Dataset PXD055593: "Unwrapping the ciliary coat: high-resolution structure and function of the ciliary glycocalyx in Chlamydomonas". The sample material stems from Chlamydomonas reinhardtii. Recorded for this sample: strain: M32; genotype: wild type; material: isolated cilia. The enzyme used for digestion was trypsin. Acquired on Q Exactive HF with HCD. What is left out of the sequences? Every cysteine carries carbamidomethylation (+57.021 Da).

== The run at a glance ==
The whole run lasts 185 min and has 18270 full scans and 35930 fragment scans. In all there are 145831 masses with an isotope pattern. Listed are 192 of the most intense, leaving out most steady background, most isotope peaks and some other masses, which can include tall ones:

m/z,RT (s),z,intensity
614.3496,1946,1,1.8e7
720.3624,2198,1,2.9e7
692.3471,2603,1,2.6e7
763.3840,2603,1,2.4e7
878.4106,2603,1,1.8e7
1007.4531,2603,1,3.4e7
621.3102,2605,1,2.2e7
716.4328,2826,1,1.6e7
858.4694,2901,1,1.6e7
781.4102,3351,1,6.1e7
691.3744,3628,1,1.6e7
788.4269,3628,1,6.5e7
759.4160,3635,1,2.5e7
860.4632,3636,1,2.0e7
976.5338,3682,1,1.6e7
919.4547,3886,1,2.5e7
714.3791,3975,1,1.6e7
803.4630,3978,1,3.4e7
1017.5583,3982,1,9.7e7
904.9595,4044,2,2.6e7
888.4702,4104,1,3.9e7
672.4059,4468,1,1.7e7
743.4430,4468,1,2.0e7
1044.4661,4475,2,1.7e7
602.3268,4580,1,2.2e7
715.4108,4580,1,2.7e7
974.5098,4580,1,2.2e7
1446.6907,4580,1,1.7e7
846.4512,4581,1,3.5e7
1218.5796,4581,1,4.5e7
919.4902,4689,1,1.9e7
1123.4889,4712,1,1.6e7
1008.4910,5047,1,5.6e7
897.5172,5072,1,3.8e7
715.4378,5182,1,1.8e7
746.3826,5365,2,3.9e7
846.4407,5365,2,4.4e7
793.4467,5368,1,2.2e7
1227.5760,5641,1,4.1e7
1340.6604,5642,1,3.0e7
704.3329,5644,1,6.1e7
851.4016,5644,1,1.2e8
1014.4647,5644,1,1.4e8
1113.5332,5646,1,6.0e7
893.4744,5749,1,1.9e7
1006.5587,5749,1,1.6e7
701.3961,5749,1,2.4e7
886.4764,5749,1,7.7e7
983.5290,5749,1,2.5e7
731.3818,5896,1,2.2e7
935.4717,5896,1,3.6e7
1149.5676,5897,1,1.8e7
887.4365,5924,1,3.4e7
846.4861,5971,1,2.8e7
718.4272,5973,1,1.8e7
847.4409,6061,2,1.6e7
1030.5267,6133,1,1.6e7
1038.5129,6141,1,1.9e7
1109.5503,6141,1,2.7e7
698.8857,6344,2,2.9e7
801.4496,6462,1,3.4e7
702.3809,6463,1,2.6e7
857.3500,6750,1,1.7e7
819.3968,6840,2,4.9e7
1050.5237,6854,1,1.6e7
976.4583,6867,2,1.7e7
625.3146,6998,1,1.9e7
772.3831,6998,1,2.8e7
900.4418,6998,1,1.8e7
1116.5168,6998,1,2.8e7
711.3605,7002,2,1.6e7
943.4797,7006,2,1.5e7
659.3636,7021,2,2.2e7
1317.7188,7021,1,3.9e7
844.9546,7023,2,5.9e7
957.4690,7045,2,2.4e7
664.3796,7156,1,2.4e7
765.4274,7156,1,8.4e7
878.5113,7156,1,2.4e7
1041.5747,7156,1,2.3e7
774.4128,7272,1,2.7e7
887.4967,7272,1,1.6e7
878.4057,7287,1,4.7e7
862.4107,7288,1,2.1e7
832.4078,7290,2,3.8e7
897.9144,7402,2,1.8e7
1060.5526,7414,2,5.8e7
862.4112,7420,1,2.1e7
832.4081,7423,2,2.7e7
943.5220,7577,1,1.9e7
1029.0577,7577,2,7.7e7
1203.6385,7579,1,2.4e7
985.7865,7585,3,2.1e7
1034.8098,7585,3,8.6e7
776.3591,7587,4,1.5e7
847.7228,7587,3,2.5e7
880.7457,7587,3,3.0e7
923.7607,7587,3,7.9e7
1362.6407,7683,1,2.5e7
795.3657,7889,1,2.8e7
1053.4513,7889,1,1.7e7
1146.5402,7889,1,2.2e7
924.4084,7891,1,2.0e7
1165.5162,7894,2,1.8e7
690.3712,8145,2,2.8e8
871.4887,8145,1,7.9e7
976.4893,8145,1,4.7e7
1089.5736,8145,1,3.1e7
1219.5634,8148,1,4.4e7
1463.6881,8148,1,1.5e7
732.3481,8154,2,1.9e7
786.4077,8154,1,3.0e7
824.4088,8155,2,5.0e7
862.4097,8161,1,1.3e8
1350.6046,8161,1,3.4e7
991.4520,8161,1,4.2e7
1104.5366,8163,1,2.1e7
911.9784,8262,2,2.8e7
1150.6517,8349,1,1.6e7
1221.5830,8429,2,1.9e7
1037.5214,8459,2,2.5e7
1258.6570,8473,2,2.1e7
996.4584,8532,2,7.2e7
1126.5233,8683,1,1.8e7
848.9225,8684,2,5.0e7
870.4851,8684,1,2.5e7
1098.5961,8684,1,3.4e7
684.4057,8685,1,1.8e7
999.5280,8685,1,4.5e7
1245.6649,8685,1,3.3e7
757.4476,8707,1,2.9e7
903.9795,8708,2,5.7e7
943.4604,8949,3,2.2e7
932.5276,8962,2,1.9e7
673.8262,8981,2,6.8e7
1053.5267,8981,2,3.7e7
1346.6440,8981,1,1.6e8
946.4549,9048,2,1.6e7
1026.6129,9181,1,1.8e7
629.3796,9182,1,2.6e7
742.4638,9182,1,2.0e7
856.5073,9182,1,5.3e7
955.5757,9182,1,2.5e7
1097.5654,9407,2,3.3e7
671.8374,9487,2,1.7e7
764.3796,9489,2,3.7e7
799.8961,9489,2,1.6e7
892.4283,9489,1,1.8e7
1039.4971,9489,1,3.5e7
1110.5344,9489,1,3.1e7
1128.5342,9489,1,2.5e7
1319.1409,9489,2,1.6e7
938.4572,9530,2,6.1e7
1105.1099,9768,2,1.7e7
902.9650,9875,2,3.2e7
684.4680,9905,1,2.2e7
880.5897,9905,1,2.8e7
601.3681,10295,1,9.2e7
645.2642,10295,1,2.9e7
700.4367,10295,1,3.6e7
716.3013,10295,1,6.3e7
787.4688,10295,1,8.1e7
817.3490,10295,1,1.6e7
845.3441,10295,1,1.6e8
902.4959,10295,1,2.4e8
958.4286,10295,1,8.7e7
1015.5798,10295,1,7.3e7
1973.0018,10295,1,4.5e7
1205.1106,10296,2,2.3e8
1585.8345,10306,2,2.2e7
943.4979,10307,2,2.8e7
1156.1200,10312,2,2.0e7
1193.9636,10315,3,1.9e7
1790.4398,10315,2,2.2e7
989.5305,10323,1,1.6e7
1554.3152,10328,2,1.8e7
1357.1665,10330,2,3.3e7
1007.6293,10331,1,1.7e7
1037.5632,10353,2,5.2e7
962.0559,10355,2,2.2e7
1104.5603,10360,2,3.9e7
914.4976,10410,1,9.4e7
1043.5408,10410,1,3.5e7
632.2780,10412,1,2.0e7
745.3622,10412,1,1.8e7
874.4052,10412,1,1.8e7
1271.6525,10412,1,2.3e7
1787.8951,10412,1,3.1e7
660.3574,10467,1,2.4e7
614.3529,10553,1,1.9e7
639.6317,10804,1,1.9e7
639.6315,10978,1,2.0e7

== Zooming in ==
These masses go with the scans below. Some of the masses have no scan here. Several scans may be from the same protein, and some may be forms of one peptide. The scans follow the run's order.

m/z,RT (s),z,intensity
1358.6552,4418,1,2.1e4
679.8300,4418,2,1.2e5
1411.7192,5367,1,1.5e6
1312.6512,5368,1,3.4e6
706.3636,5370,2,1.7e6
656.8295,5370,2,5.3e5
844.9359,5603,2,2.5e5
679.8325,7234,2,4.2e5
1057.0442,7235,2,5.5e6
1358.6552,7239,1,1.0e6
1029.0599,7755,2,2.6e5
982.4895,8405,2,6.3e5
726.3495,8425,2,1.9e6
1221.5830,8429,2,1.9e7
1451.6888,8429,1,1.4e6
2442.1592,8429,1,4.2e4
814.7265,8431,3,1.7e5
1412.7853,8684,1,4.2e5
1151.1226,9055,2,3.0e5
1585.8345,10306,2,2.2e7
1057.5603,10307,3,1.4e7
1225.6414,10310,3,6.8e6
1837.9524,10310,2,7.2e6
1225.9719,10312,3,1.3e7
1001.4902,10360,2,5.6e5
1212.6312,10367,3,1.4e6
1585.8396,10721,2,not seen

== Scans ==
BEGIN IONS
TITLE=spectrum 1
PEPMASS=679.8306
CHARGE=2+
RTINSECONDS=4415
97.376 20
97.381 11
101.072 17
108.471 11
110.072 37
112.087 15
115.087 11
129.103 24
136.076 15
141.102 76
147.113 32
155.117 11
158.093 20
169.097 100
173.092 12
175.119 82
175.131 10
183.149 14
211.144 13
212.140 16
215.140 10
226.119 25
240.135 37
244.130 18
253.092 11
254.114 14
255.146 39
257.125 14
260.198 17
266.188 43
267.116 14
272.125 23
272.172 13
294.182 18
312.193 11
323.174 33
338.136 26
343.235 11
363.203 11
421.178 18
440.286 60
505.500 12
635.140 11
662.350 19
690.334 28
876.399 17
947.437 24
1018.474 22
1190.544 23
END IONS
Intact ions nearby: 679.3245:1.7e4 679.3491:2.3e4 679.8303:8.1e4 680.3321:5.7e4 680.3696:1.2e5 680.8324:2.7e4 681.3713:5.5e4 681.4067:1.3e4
Explained peaks:
ion	m/z
y1	175.119
y6	690.334
y8	876.399
y9	947.437
y10	1018.474
b2	169.097
b3	240.135
y1-17	158.093
b4-18	323.174
a2	141.102
a3	212.140
int. AT	173.092
int. AAT-18	226.119
int. AAT	244.130
int. NAA	257.125
imm R-17	112.087
Ranking: {"PAATAAADCNAAVR": "near certain"}
Protein: Uncharacterized protein (CHLRE_09g392867v5, A0A2K3DCH9)

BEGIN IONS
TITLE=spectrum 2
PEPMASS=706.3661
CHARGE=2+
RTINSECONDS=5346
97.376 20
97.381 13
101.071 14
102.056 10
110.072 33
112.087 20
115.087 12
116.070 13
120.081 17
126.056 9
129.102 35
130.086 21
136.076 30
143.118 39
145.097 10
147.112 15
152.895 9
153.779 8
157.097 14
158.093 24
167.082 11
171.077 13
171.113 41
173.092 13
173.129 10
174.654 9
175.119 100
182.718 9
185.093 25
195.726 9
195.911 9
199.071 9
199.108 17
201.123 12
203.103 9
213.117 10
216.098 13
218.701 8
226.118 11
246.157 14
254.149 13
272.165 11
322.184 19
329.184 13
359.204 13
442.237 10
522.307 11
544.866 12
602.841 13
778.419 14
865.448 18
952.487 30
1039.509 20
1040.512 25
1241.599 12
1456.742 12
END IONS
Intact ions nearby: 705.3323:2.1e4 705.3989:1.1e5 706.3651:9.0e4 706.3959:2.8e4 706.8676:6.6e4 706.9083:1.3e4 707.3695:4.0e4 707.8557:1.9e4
Explained peaks:
ion	m/z
y1	175.119
y2	246.157
y4	522.307
y7	778.419
y8	865.448
y9	952.487
y10	1039.509
y12	1241.599
b2	171.113
b3	272.165
y1-17	158.093
b3-18	254.149
b5-18	442.237
a2	143.118
int. AT-28	145.097
int. AT	173.092
int. TT-18	185.093
int. TT	203.103
imm Q	101.071
imm R-17	112.087
imm Y	136.076
y10 isotope	1040.512
Ranking: {"VATTSSSGQAYIAR": "near certain"}
Protein: Uncharacterized protein (CHLRE_09g392867v5, A0A2K3DCH9)

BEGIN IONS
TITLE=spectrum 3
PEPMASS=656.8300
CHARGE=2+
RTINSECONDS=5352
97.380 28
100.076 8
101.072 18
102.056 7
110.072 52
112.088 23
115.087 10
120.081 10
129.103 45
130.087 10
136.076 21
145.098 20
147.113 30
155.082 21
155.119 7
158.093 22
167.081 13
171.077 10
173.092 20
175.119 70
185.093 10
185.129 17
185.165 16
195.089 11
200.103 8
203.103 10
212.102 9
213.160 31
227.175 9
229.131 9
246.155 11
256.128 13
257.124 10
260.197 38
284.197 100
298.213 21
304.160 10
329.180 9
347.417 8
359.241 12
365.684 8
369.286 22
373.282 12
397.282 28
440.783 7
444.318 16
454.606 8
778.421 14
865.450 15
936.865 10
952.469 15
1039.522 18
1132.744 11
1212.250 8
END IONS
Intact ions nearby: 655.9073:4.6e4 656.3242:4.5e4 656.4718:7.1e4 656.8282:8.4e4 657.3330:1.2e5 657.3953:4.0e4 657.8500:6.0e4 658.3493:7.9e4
Compared with scan 2, this peptide measures about 99.07 Da lighter. The two peak together, so the shorter may have broken off the longer in the ion source. Recurring here: that scan's y1, y2, y7, y8, y9 and y10. Moved by the same mass: that scan's b3 to 173.092 (b2 here).
Explained peaks:
ion	m/z
y1	175.119
y2	246.155
y3	359.241
y7	778.421
y8	865.450
y9	952.469
y10	1039.522
b2	173.092
y1-17	158.093
y2-17	229.131
b2-18	155.082
b3-18	256.128
a2	145.098
int. GQA	257.124
imm Q	101.072
imm R-17	112.088
imm Y	136.076
Ranking: {"ATTSSSGQAYIAR": "near certain"}
Protein: Uncharacterized protein (CHLRE_09g392867v5, A0A2K3DCH9)

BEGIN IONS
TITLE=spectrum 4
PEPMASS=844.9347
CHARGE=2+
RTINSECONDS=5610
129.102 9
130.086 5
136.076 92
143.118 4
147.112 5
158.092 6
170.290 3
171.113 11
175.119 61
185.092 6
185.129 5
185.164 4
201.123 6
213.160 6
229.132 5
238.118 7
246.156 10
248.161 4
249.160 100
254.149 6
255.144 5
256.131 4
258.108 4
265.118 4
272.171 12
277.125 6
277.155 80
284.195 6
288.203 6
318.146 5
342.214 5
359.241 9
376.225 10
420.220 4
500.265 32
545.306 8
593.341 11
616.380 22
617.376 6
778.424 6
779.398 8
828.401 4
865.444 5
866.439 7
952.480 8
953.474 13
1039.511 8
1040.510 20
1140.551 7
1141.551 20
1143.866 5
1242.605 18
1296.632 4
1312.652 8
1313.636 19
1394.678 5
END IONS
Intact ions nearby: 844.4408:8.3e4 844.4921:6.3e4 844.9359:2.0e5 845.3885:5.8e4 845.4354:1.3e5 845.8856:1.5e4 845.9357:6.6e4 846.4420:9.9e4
Relative to scan 3, this peptide measures about 376.21 Da heavier. Shared peaks include that scan's y1, y2 and y3.
Explained peaks:
ion	m/z
y1	175.119
y2	246.156
y3	359.241
y5	593.341
y7	779.398
y8	866.439
y9	953.474
y10	1040.510
y11	1141.551
y12	1242.605
y13	1313.636
b2	277.155
b3	376.225
y1-17	158.092
y2-17	229.132
y3-17	342.214
y14-18	1394.678
a2	249.160
int. VA-28	143.118
int. VA	171.113
int. IA	185.129
int. LV-28	185.164
int. LV	213.160
int. GQ[+0.9840]A	258.108
int. LVA	284.195
imm Y	136.076
Ranking: {"YLVATTSSSGQ[+0.9840]AYIAR": "very likely"}
Protein: Uncharacterized protein (CHLRE_09g392867v5, A0A2K3DCH9)

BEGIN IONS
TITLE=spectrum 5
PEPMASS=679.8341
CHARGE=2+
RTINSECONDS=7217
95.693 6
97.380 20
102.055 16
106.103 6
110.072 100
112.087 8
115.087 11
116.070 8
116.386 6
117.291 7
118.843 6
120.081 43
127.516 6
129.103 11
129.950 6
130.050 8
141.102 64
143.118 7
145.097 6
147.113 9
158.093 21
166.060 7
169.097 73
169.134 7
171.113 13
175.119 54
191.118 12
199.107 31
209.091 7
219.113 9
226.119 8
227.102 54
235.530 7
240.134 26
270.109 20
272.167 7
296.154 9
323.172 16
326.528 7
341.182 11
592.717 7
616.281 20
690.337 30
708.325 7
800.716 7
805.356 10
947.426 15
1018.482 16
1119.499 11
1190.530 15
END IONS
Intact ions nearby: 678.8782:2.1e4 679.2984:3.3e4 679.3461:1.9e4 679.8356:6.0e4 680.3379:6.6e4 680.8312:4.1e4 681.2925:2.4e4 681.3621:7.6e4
The same precursor as scan 1, but 47 min later. Shared peaks include that scan's b2, b3, y1, y6, y9 and y10.
Explained peaks:
ion	m/z
y1	175.119
y6	690.337
y7	805.356
y9	947.426
y10	1018.482
y11	1119.499
b2	169.097
b3	240.134
b4	341.182
y1-17	158.093
b4-18	323.172
a2	141.102
imm R-17	112.087
Ranking: {"PAATAAADCNAAVR": "near certain"}
Protein: Uncharacterized protein (CHLRE_09g392867v5, A0A2K3DCH9)

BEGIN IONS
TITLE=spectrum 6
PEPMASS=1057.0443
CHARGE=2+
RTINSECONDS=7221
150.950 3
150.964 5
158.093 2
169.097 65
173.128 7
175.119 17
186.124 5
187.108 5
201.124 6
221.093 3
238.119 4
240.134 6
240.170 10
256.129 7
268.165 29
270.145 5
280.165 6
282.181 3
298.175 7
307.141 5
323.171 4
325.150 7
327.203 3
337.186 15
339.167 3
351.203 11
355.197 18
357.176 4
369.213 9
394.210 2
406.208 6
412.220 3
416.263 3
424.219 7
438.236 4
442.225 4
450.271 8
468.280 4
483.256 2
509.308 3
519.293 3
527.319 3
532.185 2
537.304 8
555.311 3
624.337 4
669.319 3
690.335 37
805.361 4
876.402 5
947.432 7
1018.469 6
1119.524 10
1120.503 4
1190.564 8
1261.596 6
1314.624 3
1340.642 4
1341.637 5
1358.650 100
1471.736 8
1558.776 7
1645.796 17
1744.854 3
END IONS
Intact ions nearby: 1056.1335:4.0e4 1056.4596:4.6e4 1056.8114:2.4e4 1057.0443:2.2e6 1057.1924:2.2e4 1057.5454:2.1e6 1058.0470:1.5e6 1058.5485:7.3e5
Compared with scan 5, this peptide measures about 754.42 Da heavier. The two peak together, so the shorter may have broken off the longer in the ion source. Recurring here: that scan's y1, y6, y7, y9, y10 and y11.
Explained peaks:
ion	m/z
y1	175.119
y4	416.263
y6	690.335
y7	805.361
y8	876.402
y9	947.432
y10	1018.469
y11	1119.524
y12	1190.564
y13	1261.596
y14	1358.650
y15	1471.736
y16	1558.776
y17	1645.796
y18	1744.854
b2	201.124
b3	298.175
b4	369.213
b5	468.280
b6	555.311
y1-17	158.093
y14-18	1340.642
y14-17	1341.637
b3-18	280.165
b4-18	351.203
b5-18	450.271
b6-18	537.304
b7-18	624.337
a2	173.128
a6	527.319
int. PA	169.097
int. VS	187.108
int. PAA	240.134
int. PAV	268.165
int. LPA	282.181
int. PAVS	355.197
int. PAATA	412.220
int. PAATAA	483.256
Ranking: {"SLPAVSSLPAATAAADCNAAVR": "near certain"}
Protein: Uncharacterized protein (CHLRE_09g392867v5, A0A2K3DCH9)

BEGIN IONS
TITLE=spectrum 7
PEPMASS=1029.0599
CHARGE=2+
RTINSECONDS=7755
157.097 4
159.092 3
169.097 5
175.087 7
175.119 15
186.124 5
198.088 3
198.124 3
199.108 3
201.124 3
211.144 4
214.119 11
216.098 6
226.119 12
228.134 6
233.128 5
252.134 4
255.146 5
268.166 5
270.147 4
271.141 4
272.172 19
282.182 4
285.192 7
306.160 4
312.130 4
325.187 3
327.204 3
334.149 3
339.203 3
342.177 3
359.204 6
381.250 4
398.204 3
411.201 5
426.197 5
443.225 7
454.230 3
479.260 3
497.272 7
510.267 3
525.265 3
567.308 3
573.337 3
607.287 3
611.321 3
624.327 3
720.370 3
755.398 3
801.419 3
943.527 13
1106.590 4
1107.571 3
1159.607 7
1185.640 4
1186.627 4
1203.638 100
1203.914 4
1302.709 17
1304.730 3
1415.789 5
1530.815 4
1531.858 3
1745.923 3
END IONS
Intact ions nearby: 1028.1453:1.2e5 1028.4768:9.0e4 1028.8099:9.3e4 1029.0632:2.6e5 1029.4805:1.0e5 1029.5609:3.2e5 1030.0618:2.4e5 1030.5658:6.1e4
Explained peaks:
ion	m/z
y1	175.119
y2	272.172
y3	359.204
y5	573.337
y9	943.527
y10	1106.590
y11	1203.638
y12	1302.709
y13	1415.789
b2	157.097
b3	214.119
b9	755.398
y2-17	255.146
y3-17	342.177
b7-18	510.267
a3	186.124
int. TN-18	198.088
int. PT	199.108
int. IS	201.124
int. TN	216.098
int. NL	228.134
int. PTA-18	252.134
int. PTA	270.147
int. GGVG	271.141
int. NLV	327.204
Ranking: {"VGGVGGTNLVPYPTATTISPR": "near certain"}
Protein: Uncharacterized protein (CHLRE_09g392867v5, A0A2K3DCH9)

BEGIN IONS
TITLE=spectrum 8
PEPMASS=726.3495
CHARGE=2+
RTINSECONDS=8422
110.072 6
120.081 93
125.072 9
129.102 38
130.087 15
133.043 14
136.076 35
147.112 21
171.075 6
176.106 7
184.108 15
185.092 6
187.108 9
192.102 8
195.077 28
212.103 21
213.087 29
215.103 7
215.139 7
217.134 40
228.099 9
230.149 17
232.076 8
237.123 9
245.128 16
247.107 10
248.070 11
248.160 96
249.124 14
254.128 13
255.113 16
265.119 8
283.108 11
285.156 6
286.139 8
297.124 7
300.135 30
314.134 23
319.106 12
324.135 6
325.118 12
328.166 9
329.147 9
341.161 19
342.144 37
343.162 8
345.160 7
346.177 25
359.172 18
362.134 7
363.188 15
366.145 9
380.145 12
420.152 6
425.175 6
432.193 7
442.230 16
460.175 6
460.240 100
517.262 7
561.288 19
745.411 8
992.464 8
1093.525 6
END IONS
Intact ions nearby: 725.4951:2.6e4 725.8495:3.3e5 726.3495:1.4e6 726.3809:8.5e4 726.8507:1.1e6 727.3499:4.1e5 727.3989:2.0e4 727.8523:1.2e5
Explained peaks:
ion	m/z
y1	147.112
y2	248.160
y3	363.188
y4	460.240
y5	561.288
y7	745.411
y10	1093.525
b2	212.103
b3	359.172
y1-18	129.102
y1-17	130.087
y2-18	230.149
y4-18	442.230
b2-17	195.077
b3-18	341.161
b3-17	342.144
a2	184.108
int. PD-28	185.092
int. PD	213.087
int. LT	215.139
int. PF-28	217.134
int. CA	232.076
int. PF	245.128
int. SC	248.070
int. FT	249.124
int. TPD	314.134
int. SCA	319.106
int. PFT-18	328.166
int. CAL	345.160
int. PFT	346.177
int. TSCA	420.152
int. SCAL	432.193
imm F	120.081
imm C(cam)	133.043
Ranking: {"NPFTSCALTPDTK": "near certain"}
Protein: Uncharacterized protein (CHLRE_09g392867v5, A0A2K3DCH9)

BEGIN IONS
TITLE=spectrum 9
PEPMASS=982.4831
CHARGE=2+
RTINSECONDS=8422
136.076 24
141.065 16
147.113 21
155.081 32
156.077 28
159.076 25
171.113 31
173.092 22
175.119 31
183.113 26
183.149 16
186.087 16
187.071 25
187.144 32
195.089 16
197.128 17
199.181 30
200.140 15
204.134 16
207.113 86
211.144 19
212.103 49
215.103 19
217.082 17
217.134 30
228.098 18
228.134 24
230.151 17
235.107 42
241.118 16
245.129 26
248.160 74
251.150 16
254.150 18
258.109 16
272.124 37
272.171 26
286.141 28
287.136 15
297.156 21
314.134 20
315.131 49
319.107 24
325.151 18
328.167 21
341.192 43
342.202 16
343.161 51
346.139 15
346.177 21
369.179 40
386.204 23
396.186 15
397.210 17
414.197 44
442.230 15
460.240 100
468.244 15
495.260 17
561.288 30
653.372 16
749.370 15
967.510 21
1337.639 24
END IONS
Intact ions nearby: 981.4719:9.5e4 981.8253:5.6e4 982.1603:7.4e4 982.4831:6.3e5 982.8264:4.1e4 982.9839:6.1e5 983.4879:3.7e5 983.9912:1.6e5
Compared with scan 8, this peptide measures about 512.27 Da heavier. The peaks in common include scan 8's y1, y2, y4 and y5.
Explained peaks:
ion	m/z
y1	147.113
y2	248.160
y4	460.240
y5	561.288
y12	1337.639
b3	228.134
b4	343.161
b5	414.197
y2-18	230.151
y4-18	442.230
b4-18	325.151
b5-18	396.186
b6-18	495.260
a3	200.140
a5	386.204
int. GVD	272.124
int. VDA	286.141
int. TPD	314.134
int. SCA	319.107
int. PFT-18	328.167
int. PFT	346.177
Ranking: {"AGVDAVNPFTSCALTPDTK": "very likely"}
Protein: Uncharacterized protein (CHLRE_09g392867v5, A0A2K3DCH9)

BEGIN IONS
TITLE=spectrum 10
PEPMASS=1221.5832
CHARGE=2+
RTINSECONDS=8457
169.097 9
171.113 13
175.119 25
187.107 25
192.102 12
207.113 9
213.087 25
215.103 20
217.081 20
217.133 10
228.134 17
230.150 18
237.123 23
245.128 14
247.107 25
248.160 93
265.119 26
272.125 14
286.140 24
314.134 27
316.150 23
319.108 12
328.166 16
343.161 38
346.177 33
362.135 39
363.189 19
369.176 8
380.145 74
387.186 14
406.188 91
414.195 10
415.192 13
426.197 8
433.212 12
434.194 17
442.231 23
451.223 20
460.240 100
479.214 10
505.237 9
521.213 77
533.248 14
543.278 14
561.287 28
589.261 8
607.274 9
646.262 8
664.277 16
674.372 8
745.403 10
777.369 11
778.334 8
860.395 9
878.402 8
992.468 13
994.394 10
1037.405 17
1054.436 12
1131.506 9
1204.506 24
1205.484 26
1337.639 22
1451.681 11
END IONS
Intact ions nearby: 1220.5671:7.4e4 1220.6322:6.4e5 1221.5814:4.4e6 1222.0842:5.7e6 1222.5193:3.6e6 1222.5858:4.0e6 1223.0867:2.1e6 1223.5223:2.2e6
Relative to scan 9, this peptide measures about 478.20 Da heavier. Recurring here: that scan's y2, y4, y5 and y12.
Explained peaks:
ion	m/z
y2	248.160
y3	363.189
y4	460.240
y5	561.287
y6	674.372
y7	745.403
y9	992.468
y12	1337.639
y13	1451.681
b2	265.119
b3	380.145
b4	479.214
b6	607.274
y2-18	230.150
y4-18	442.231
y5-18	543.278
y16-17^2+	860.395
b2-18	247.107
b3-18	362.135
b6-18	589.261
a2	237.123
int. VA	171.113
int. DV-28	187.107
int. PD	213.087
int. DV	215.103
int. TD	217.081
int. PF-28	217.133
int. VAG	228.134
int. PF	245.128
int. GVD	272.125
int. DVA	286.140
int. TPD	314.134
int. TDV	316.150
int. SCA	319.108
int. PFT-18	328.166
int. DVAG	343.161
int. PFT	346.177
int. TDVA	387.186
int. PFTSCA	664.277
Ranking: {"YTDVAGVDAVNPFTSCALTPDTK": "near certain"}
Protein: Uncharacterized protein (CHLRE_09g392867v5, A0A2K3DCH9)

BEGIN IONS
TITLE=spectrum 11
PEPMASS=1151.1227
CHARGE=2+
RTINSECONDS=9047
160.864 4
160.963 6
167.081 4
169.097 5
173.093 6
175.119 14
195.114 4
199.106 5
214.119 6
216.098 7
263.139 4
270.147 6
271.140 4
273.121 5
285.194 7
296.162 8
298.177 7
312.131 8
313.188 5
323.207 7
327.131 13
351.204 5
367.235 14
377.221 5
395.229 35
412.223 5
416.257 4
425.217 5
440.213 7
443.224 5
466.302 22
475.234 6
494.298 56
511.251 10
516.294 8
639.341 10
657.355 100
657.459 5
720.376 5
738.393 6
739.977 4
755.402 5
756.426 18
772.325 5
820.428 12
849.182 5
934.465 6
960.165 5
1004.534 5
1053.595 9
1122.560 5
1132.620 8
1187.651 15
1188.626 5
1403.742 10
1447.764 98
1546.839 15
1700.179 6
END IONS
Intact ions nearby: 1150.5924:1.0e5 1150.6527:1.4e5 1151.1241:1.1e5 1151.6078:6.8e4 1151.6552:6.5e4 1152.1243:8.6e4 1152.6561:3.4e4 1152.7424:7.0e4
Against scan 7, the neutral mass is about 244.13 Da heavier. The peaks in common include that scan's b3 and b9. Shifted by that mass: that scan's y2 to 516.294 (y4 here), y9 to 1187.651 (y11 here), y11 to 1447.764 (y13 here), y12 to 1546.839 (y14 here).
Explained peaks:
ion	m/z
y2	263.139
y4	516.294
y11	1187.651
y13	1447.764
y14	1546.839
b3	214.119
b4	313.188
b9	755.402
a4	285.194
int. GGT	216.098
int. PTA	270.147
int. GGVG	271.140
int. GTN	273.121
int. ISP	298.177
Ranking: {"VGGVGGTNLVPYPTATTISPRPF": "very likely"}
Protein: Uncharacterized protein (CHLRE_09g392867v5, A0A2K3DCH9)

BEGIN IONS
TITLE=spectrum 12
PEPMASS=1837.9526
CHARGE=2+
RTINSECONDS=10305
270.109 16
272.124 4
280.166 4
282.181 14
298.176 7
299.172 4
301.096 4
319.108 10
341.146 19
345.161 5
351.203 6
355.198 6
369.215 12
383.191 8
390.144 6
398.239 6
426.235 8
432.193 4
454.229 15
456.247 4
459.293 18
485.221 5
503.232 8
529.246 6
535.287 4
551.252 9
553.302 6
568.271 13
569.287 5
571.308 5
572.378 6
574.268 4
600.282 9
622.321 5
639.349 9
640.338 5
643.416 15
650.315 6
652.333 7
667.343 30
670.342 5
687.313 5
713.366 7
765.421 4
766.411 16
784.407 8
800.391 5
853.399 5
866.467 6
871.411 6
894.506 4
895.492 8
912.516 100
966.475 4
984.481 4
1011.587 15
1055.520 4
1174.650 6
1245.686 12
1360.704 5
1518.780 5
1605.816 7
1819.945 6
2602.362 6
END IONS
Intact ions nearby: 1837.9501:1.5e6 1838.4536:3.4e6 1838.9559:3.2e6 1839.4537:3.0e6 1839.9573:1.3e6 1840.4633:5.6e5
Explained peaks:
ion	m/z
y4	459.293
y5	572.378
y6	643.416
y9	912.516
y10	1011.587
y11	1174.650
y12	1245.686
y13	1360.704
y15	1518.780
y16	1605.816
y18	1819.945
y26	2602.362
b6	571.308
y9-18	894.506
y9-17	895.492
b3-18	272.124
b6-18	553.302
b7-18	640.338
b10-18	984.481
b11-18	1055.520
int. PDG	270.109
int. SPI-18	280.166
int. PIA	282.181
int. SPI	298.176
int. AIN	299.172
int. ASC-18	301.096
int. ASC	319.108
int. APDG	341.146
int. CAL	345.161
int. SPIA	369.215
int. PDGL	383.191
int. ASCA	390.144
int. AINV	398.239
int. IASC	432.193
int. PGDAI	454.229
int. PIASC	529.246
int. PGDAIN	568.271
int. PIASCA	600.282
Ranking: {"TTSPIASCALAPDGLSVTITLSSADAYVPGDAINVVK": "very likely"}
Protein: Uncharacterized protein (CHLRE_09g392867v5, A0A2K3DCH9)

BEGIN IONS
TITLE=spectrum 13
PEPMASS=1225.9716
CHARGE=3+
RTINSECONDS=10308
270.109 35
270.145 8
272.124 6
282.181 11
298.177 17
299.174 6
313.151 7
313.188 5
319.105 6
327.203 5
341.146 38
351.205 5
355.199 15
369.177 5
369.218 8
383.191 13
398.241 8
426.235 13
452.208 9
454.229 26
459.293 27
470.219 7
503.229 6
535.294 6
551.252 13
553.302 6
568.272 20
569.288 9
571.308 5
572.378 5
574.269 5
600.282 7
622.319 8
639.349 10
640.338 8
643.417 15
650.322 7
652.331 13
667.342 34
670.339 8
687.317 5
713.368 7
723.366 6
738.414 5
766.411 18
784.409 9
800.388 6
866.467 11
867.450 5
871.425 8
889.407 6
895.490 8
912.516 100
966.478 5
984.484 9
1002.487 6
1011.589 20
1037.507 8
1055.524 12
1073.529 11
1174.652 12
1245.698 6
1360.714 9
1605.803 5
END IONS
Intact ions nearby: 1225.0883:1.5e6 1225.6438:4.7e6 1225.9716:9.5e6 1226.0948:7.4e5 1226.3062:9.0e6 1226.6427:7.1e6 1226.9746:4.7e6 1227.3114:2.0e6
Explained peaks:
ion	m/z
y4	459.293
y5	572.378
y6	643.417
y9	912.516
y10	1011.589
y11	1174.652
y12	1245.698
y13	1360.714
y16	1605.803
b6	571.308
b9	889.407
b10	1002.487
b11	1073.529
y9-17	895.490
b3-18	272.124
b4-18	369.177
b6-18	553.302
b7-18	640.338
b10-18	984.484
b11-18	1055.524
int. PDG	270.109
int. PIA	282.181
int. SPI	298.177
int. AIN	299.174
int. NVV	313.188
int. ASC	319.105
int. INV	327.203
int. APDG	341.146
int. PDGL	383.191
int. AINV	398.241
int. PGDAI	454.229
int. PGDAIN	568.272
int. PIASCA	600.282
Ranking: {"TTSPIASCALAPDGLSVTITLSSADAYVPGDAINVVK isolated at M+1": "very likely"}
Protein: Uncharacterized protein (CHLRE_09g392867v5, A0A2K3DCH9)

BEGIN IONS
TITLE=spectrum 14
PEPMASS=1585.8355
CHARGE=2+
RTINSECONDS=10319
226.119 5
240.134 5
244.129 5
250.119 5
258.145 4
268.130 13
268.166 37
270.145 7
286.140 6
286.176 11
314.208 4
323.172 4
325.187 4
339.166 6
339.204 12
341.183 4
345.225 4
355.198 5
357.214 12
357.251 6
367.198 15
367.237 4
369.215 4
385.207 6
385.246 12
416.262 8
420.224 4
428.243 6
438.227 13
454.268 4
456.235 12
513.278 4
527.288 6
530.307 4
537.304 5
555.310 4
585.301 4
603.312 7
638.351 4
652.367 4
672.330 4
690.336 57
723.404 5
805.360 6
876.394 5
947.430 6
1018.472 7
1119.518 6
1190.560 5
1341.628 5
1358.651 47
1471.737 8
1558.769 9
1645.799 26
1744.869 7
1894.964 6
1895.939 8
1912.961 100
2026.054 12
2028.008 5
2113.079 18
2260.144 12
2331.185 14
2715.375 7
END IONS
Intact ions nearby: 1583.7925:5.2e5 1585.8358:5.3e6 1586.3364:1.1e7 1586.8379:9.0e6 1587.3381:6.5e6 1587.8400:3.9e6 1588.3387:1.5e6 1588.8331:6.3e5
Compared with scan 6, the neutral mass is about 1057.58 Da heavier. Shared peaks include scan 6's y10, y11, y12, y14, y15, y16, y17 and y18.
Explained peaks:
ion	m/z
y3	345.225
y4	416.262
y5	530.307
y6	690.336
y7	805.360
y8	876.394
y9	947.430
y10	1018.472
y11	1119.518
y12	1190.560
y14	1358.651
y15	1471.737
y16	1558.769
y17	1645.799
y18	1744.869
y20	1912.961
y21	2026.054
y22	2113.079
y23	2260.144
y24	2331.185
y28	2715.375
b3	286.176
b4	385.246
y5-17	513.278
y14-17	1341.628
y20-18	1894.964
y20-17	1895.939
b3-18	268.166
b4-18	367.237
b8-18	723.404
a4	357.251
int. AAT-18	226.119
int. PAA	240.134
int. AAT	244.129
int. SVA	258.145
int. PTS-18	268.130
int. APT	270.145
int. PTS	286.140
int. TLV	314.208
int. PAAT	341.183
int. PAVS	355.198
int. VAPT	369.215
int. PTSV	385.207
int. PAVSSL	555.310
int. PTSVAF	603.312
Ranking: {"ATLVAPTSVAFSLPAVSSLPAATAAADCNAAVR": "near certain"}
Protein: Uncharacterized protein (CHLRE_09g392867v5, A0A2K3DCH9)

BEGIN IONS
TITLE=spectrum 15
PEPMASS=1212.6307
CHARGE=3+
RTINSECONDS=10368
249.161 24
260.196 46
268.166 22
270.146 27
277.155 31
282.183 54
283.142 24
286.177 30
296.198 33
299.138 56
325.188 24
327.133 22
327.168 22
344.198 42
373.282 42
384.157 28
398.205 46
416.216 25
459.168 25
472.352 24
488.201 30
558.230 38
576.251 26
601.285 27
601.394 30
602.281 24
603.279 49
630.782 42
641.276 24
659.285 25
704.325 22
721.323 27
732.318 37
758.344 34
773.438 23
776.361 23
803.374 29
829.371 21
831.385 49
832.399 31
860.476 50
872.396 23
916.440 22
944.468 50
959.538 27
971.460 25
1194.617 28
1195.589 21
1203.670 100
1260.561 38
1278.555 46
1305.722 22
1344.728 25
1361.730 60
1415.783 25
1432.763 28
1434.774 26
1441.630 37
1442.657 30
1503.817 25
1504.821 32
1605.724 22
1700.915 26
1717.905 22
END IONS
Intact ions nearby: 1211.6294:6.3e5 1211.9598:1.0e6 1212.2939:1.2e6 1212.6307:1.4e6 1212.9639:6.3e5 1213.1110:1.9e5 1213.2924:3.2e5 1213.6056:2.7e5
Explained peaks:
ion	m/z
y2	260.196
y3	373.282
y4	472.352
y5	601.394
y7	773.438
y8	860.476
y9	959.538
y11	1203.670
y13	1361.730
y14	1432.763
y15	1503.817
y17	1717.905
b5	416.216
b6	576.251
b8	776.361
b14	1278.555
b15	1441.630
y13-17	1344.728
y17-17	1700.915
b3-18	270.146
b4-18	327.168
b5-18	398.205
b6-18	558.230
b7-18	659.285
b8-18	758.344
b9-18	829.371
b14-18	1260.561
int. YL-28	249.161
int. TLA-18	268.166
int. YL	277.155
int. TLA	286.177
int. YY-28	299.138
int. YY	327.133
int. PFV	344.198
int. GYY	384.157
int. PFVSGD	603.279
y15 isotope	1504.821
Ranking: {"TVSGACTVASDATGYYLVVTLAAGTPFVSGDEVLIK isolated at M+3": "very likely"}
Protein: Uncharacterized protein (CHLRE_09g392867v5, A0A2K3DCH9)

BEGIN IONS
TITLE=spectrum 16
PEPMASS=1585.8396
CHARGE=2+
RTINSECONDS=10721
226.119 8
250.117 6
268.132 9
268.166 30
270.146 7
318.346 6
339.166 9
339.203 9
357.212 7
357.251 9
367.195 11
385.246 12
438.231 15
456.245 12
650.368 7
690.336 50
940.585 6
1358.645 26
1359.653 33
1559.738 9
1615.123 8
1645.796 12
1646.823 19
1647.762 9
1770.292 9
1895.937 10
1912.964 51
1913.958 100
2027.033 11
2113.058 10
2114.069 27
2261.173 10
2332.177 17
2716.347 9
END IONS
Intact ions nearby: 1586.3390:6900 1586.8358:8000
Same precursor as scan 14, but 7 min later. The peaks in common include scan 14's b4, y6, y14, y17, y20 and y22.
Explained peaks:
ion	m/z
y6	690.336
y14	1358.645
y17	1645.796
y20	1912.964
y22	2113.058
b4	385.246
y20-17	1895.937
b3-18	268.166
a4	357.251
int. APT	270.146
int. PTSVA	456.245
y14 isotope	1359.653
y20 isotope	1913.958
Ranking: {"ATLVAPTSVAFSLPAVSSLPAATAAADCNAAVR": "toss-up"}
Protein: Uncharacterized protein (CHLRE_09g392867v5, A0A2K3DCH9), if the peptide is right

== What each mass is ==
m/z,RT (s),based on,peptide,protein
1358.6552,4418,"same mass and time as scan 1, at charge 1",PAATAAADCNAAVR,Uncharacterized protein (A0A2K3DCH9)
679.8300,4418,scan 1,PAATAAADCNAAVR,Uncharacterized protein (A0A2K3DCH9)
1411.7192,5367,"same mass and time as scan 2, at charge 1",VATTSSSGQAYIAR,Uncharacterized protein (A0A2K3DCH9)
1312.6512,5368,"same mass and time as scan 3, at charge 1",ATTSSSGQAYIAR,Uncharacterized protein (A0A2K3DCH9)
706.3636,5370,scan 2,VATTSSSGQAYIAR,Uncharacterized protein (A0A2K3DCH9)
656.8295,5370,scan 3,ATTSSSGQAYIAR,Uncharacterized protein (A0A2K3DCH9)
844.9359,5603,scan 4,YLVATTSSSGQ[+0.9840]AYIAR,Uncharacterized protein (A0A2K3DCH9)
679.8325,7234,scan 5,PAATAAADCNAAVR,Uncharacterized protein (A0A2K3DCH9)
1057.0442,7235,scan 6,SLPAVSSLPAATAAADCNAAVR,Uncharacterized protein (A0A2K3DCH9)
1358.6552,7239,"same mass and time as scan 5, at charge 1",PAATAAADCNAAVR,Uncharacterized protein (A0A2K3DCH9)
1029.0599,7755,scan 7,VGGVGGTNLVPYPTATTISPR,Uncharacterized protein (A0A2K3DCH9)
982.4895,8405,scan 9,AGVDAVNPFTSCALTPDTK,Uncharacterized protein (A0A2K3DCH9)
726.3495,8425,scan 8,NPFTSCALTPDTK,Uncharacterized protein (A0A2K3DCH9)
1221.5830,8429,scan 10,YTDVAGVDAVNPFTSCALTPDTK,Uncharacterized protein (A0A2K3DCH9)
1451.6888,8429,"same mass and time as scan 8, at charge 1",NPFTSCALTPDTK,Uncharacterized protein (A0A2K3DCH9)
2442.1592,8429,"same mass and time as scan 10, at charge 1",YTDVAGVDAVNPFTSCALTPDTK,Uncharacterized protein (A0A2K3DCH9)
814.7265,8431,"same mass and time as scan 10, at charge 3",YTDVAGVDAVNPFTSCALTPDTK,Uncharacterized protein (A0A2K3DCH9)
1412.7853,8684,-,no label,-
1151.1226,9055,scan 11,VGGVGGTNLVPYPTATTISPRPF,Uncharacterized protein (A0A2K3DCH9)
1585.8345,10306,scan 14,ATLVAPTSVAFSLPAVSSLPAATAAADCNAAVR,Uncharacterized protein (A0A2K3DCH9)
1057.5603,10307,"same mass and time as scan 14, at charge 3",ATLVAPTSVAFSLPAVSSLPAATAAADCNAAVR,Uncharacterized protein (A0A2K3DCH9)
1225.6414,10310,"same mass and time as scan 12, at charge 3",TTSPIASCALAPDGLSVTITLSSADAYVPGDAINVVK,Uncharacterized protein (A0A2K3DCH9)
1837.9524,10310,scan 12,TTSPIASCALAPDGLSVTITLSSADAYVPGDAINVVK,Uncharacterized protein (A0A2K3DCH9)
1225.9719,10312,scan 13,TTSPIASCALAPDGLSVTITLSSADAYVPGDAINVVK isolated at M+1,Uncharacterized protein (A0A2K3DCH9)
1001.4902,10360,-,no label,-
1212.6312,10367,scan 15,TVSGACTVASDATGYYLVVTLAAGTPFVSGDEVLIK isolated at M+3,Uncharacterized protein (A0A2K3DCH9)
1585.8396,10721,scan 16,ATLVAPTSVAFSLPAVSSLPAATAAADCNAAVR (uncertain),"Uncharacterized protein (A0A2K3DCH9), if the peptide is right"

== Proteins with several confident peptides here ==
- Scans 1, 2, 3, 4, 5, 6, 7, 8, 9, 10, 11, 12, 13, 14 and 15: 13 peptides of Uncharacterized protein (CHLRE_09g392867v5, A0A2K3DCH9). These scans cover residues 3307-3322, 3377-3412, 3483-3519, 3526-3548 and 3552-3607 of its 4389 residues. Scan 16 may belong here too.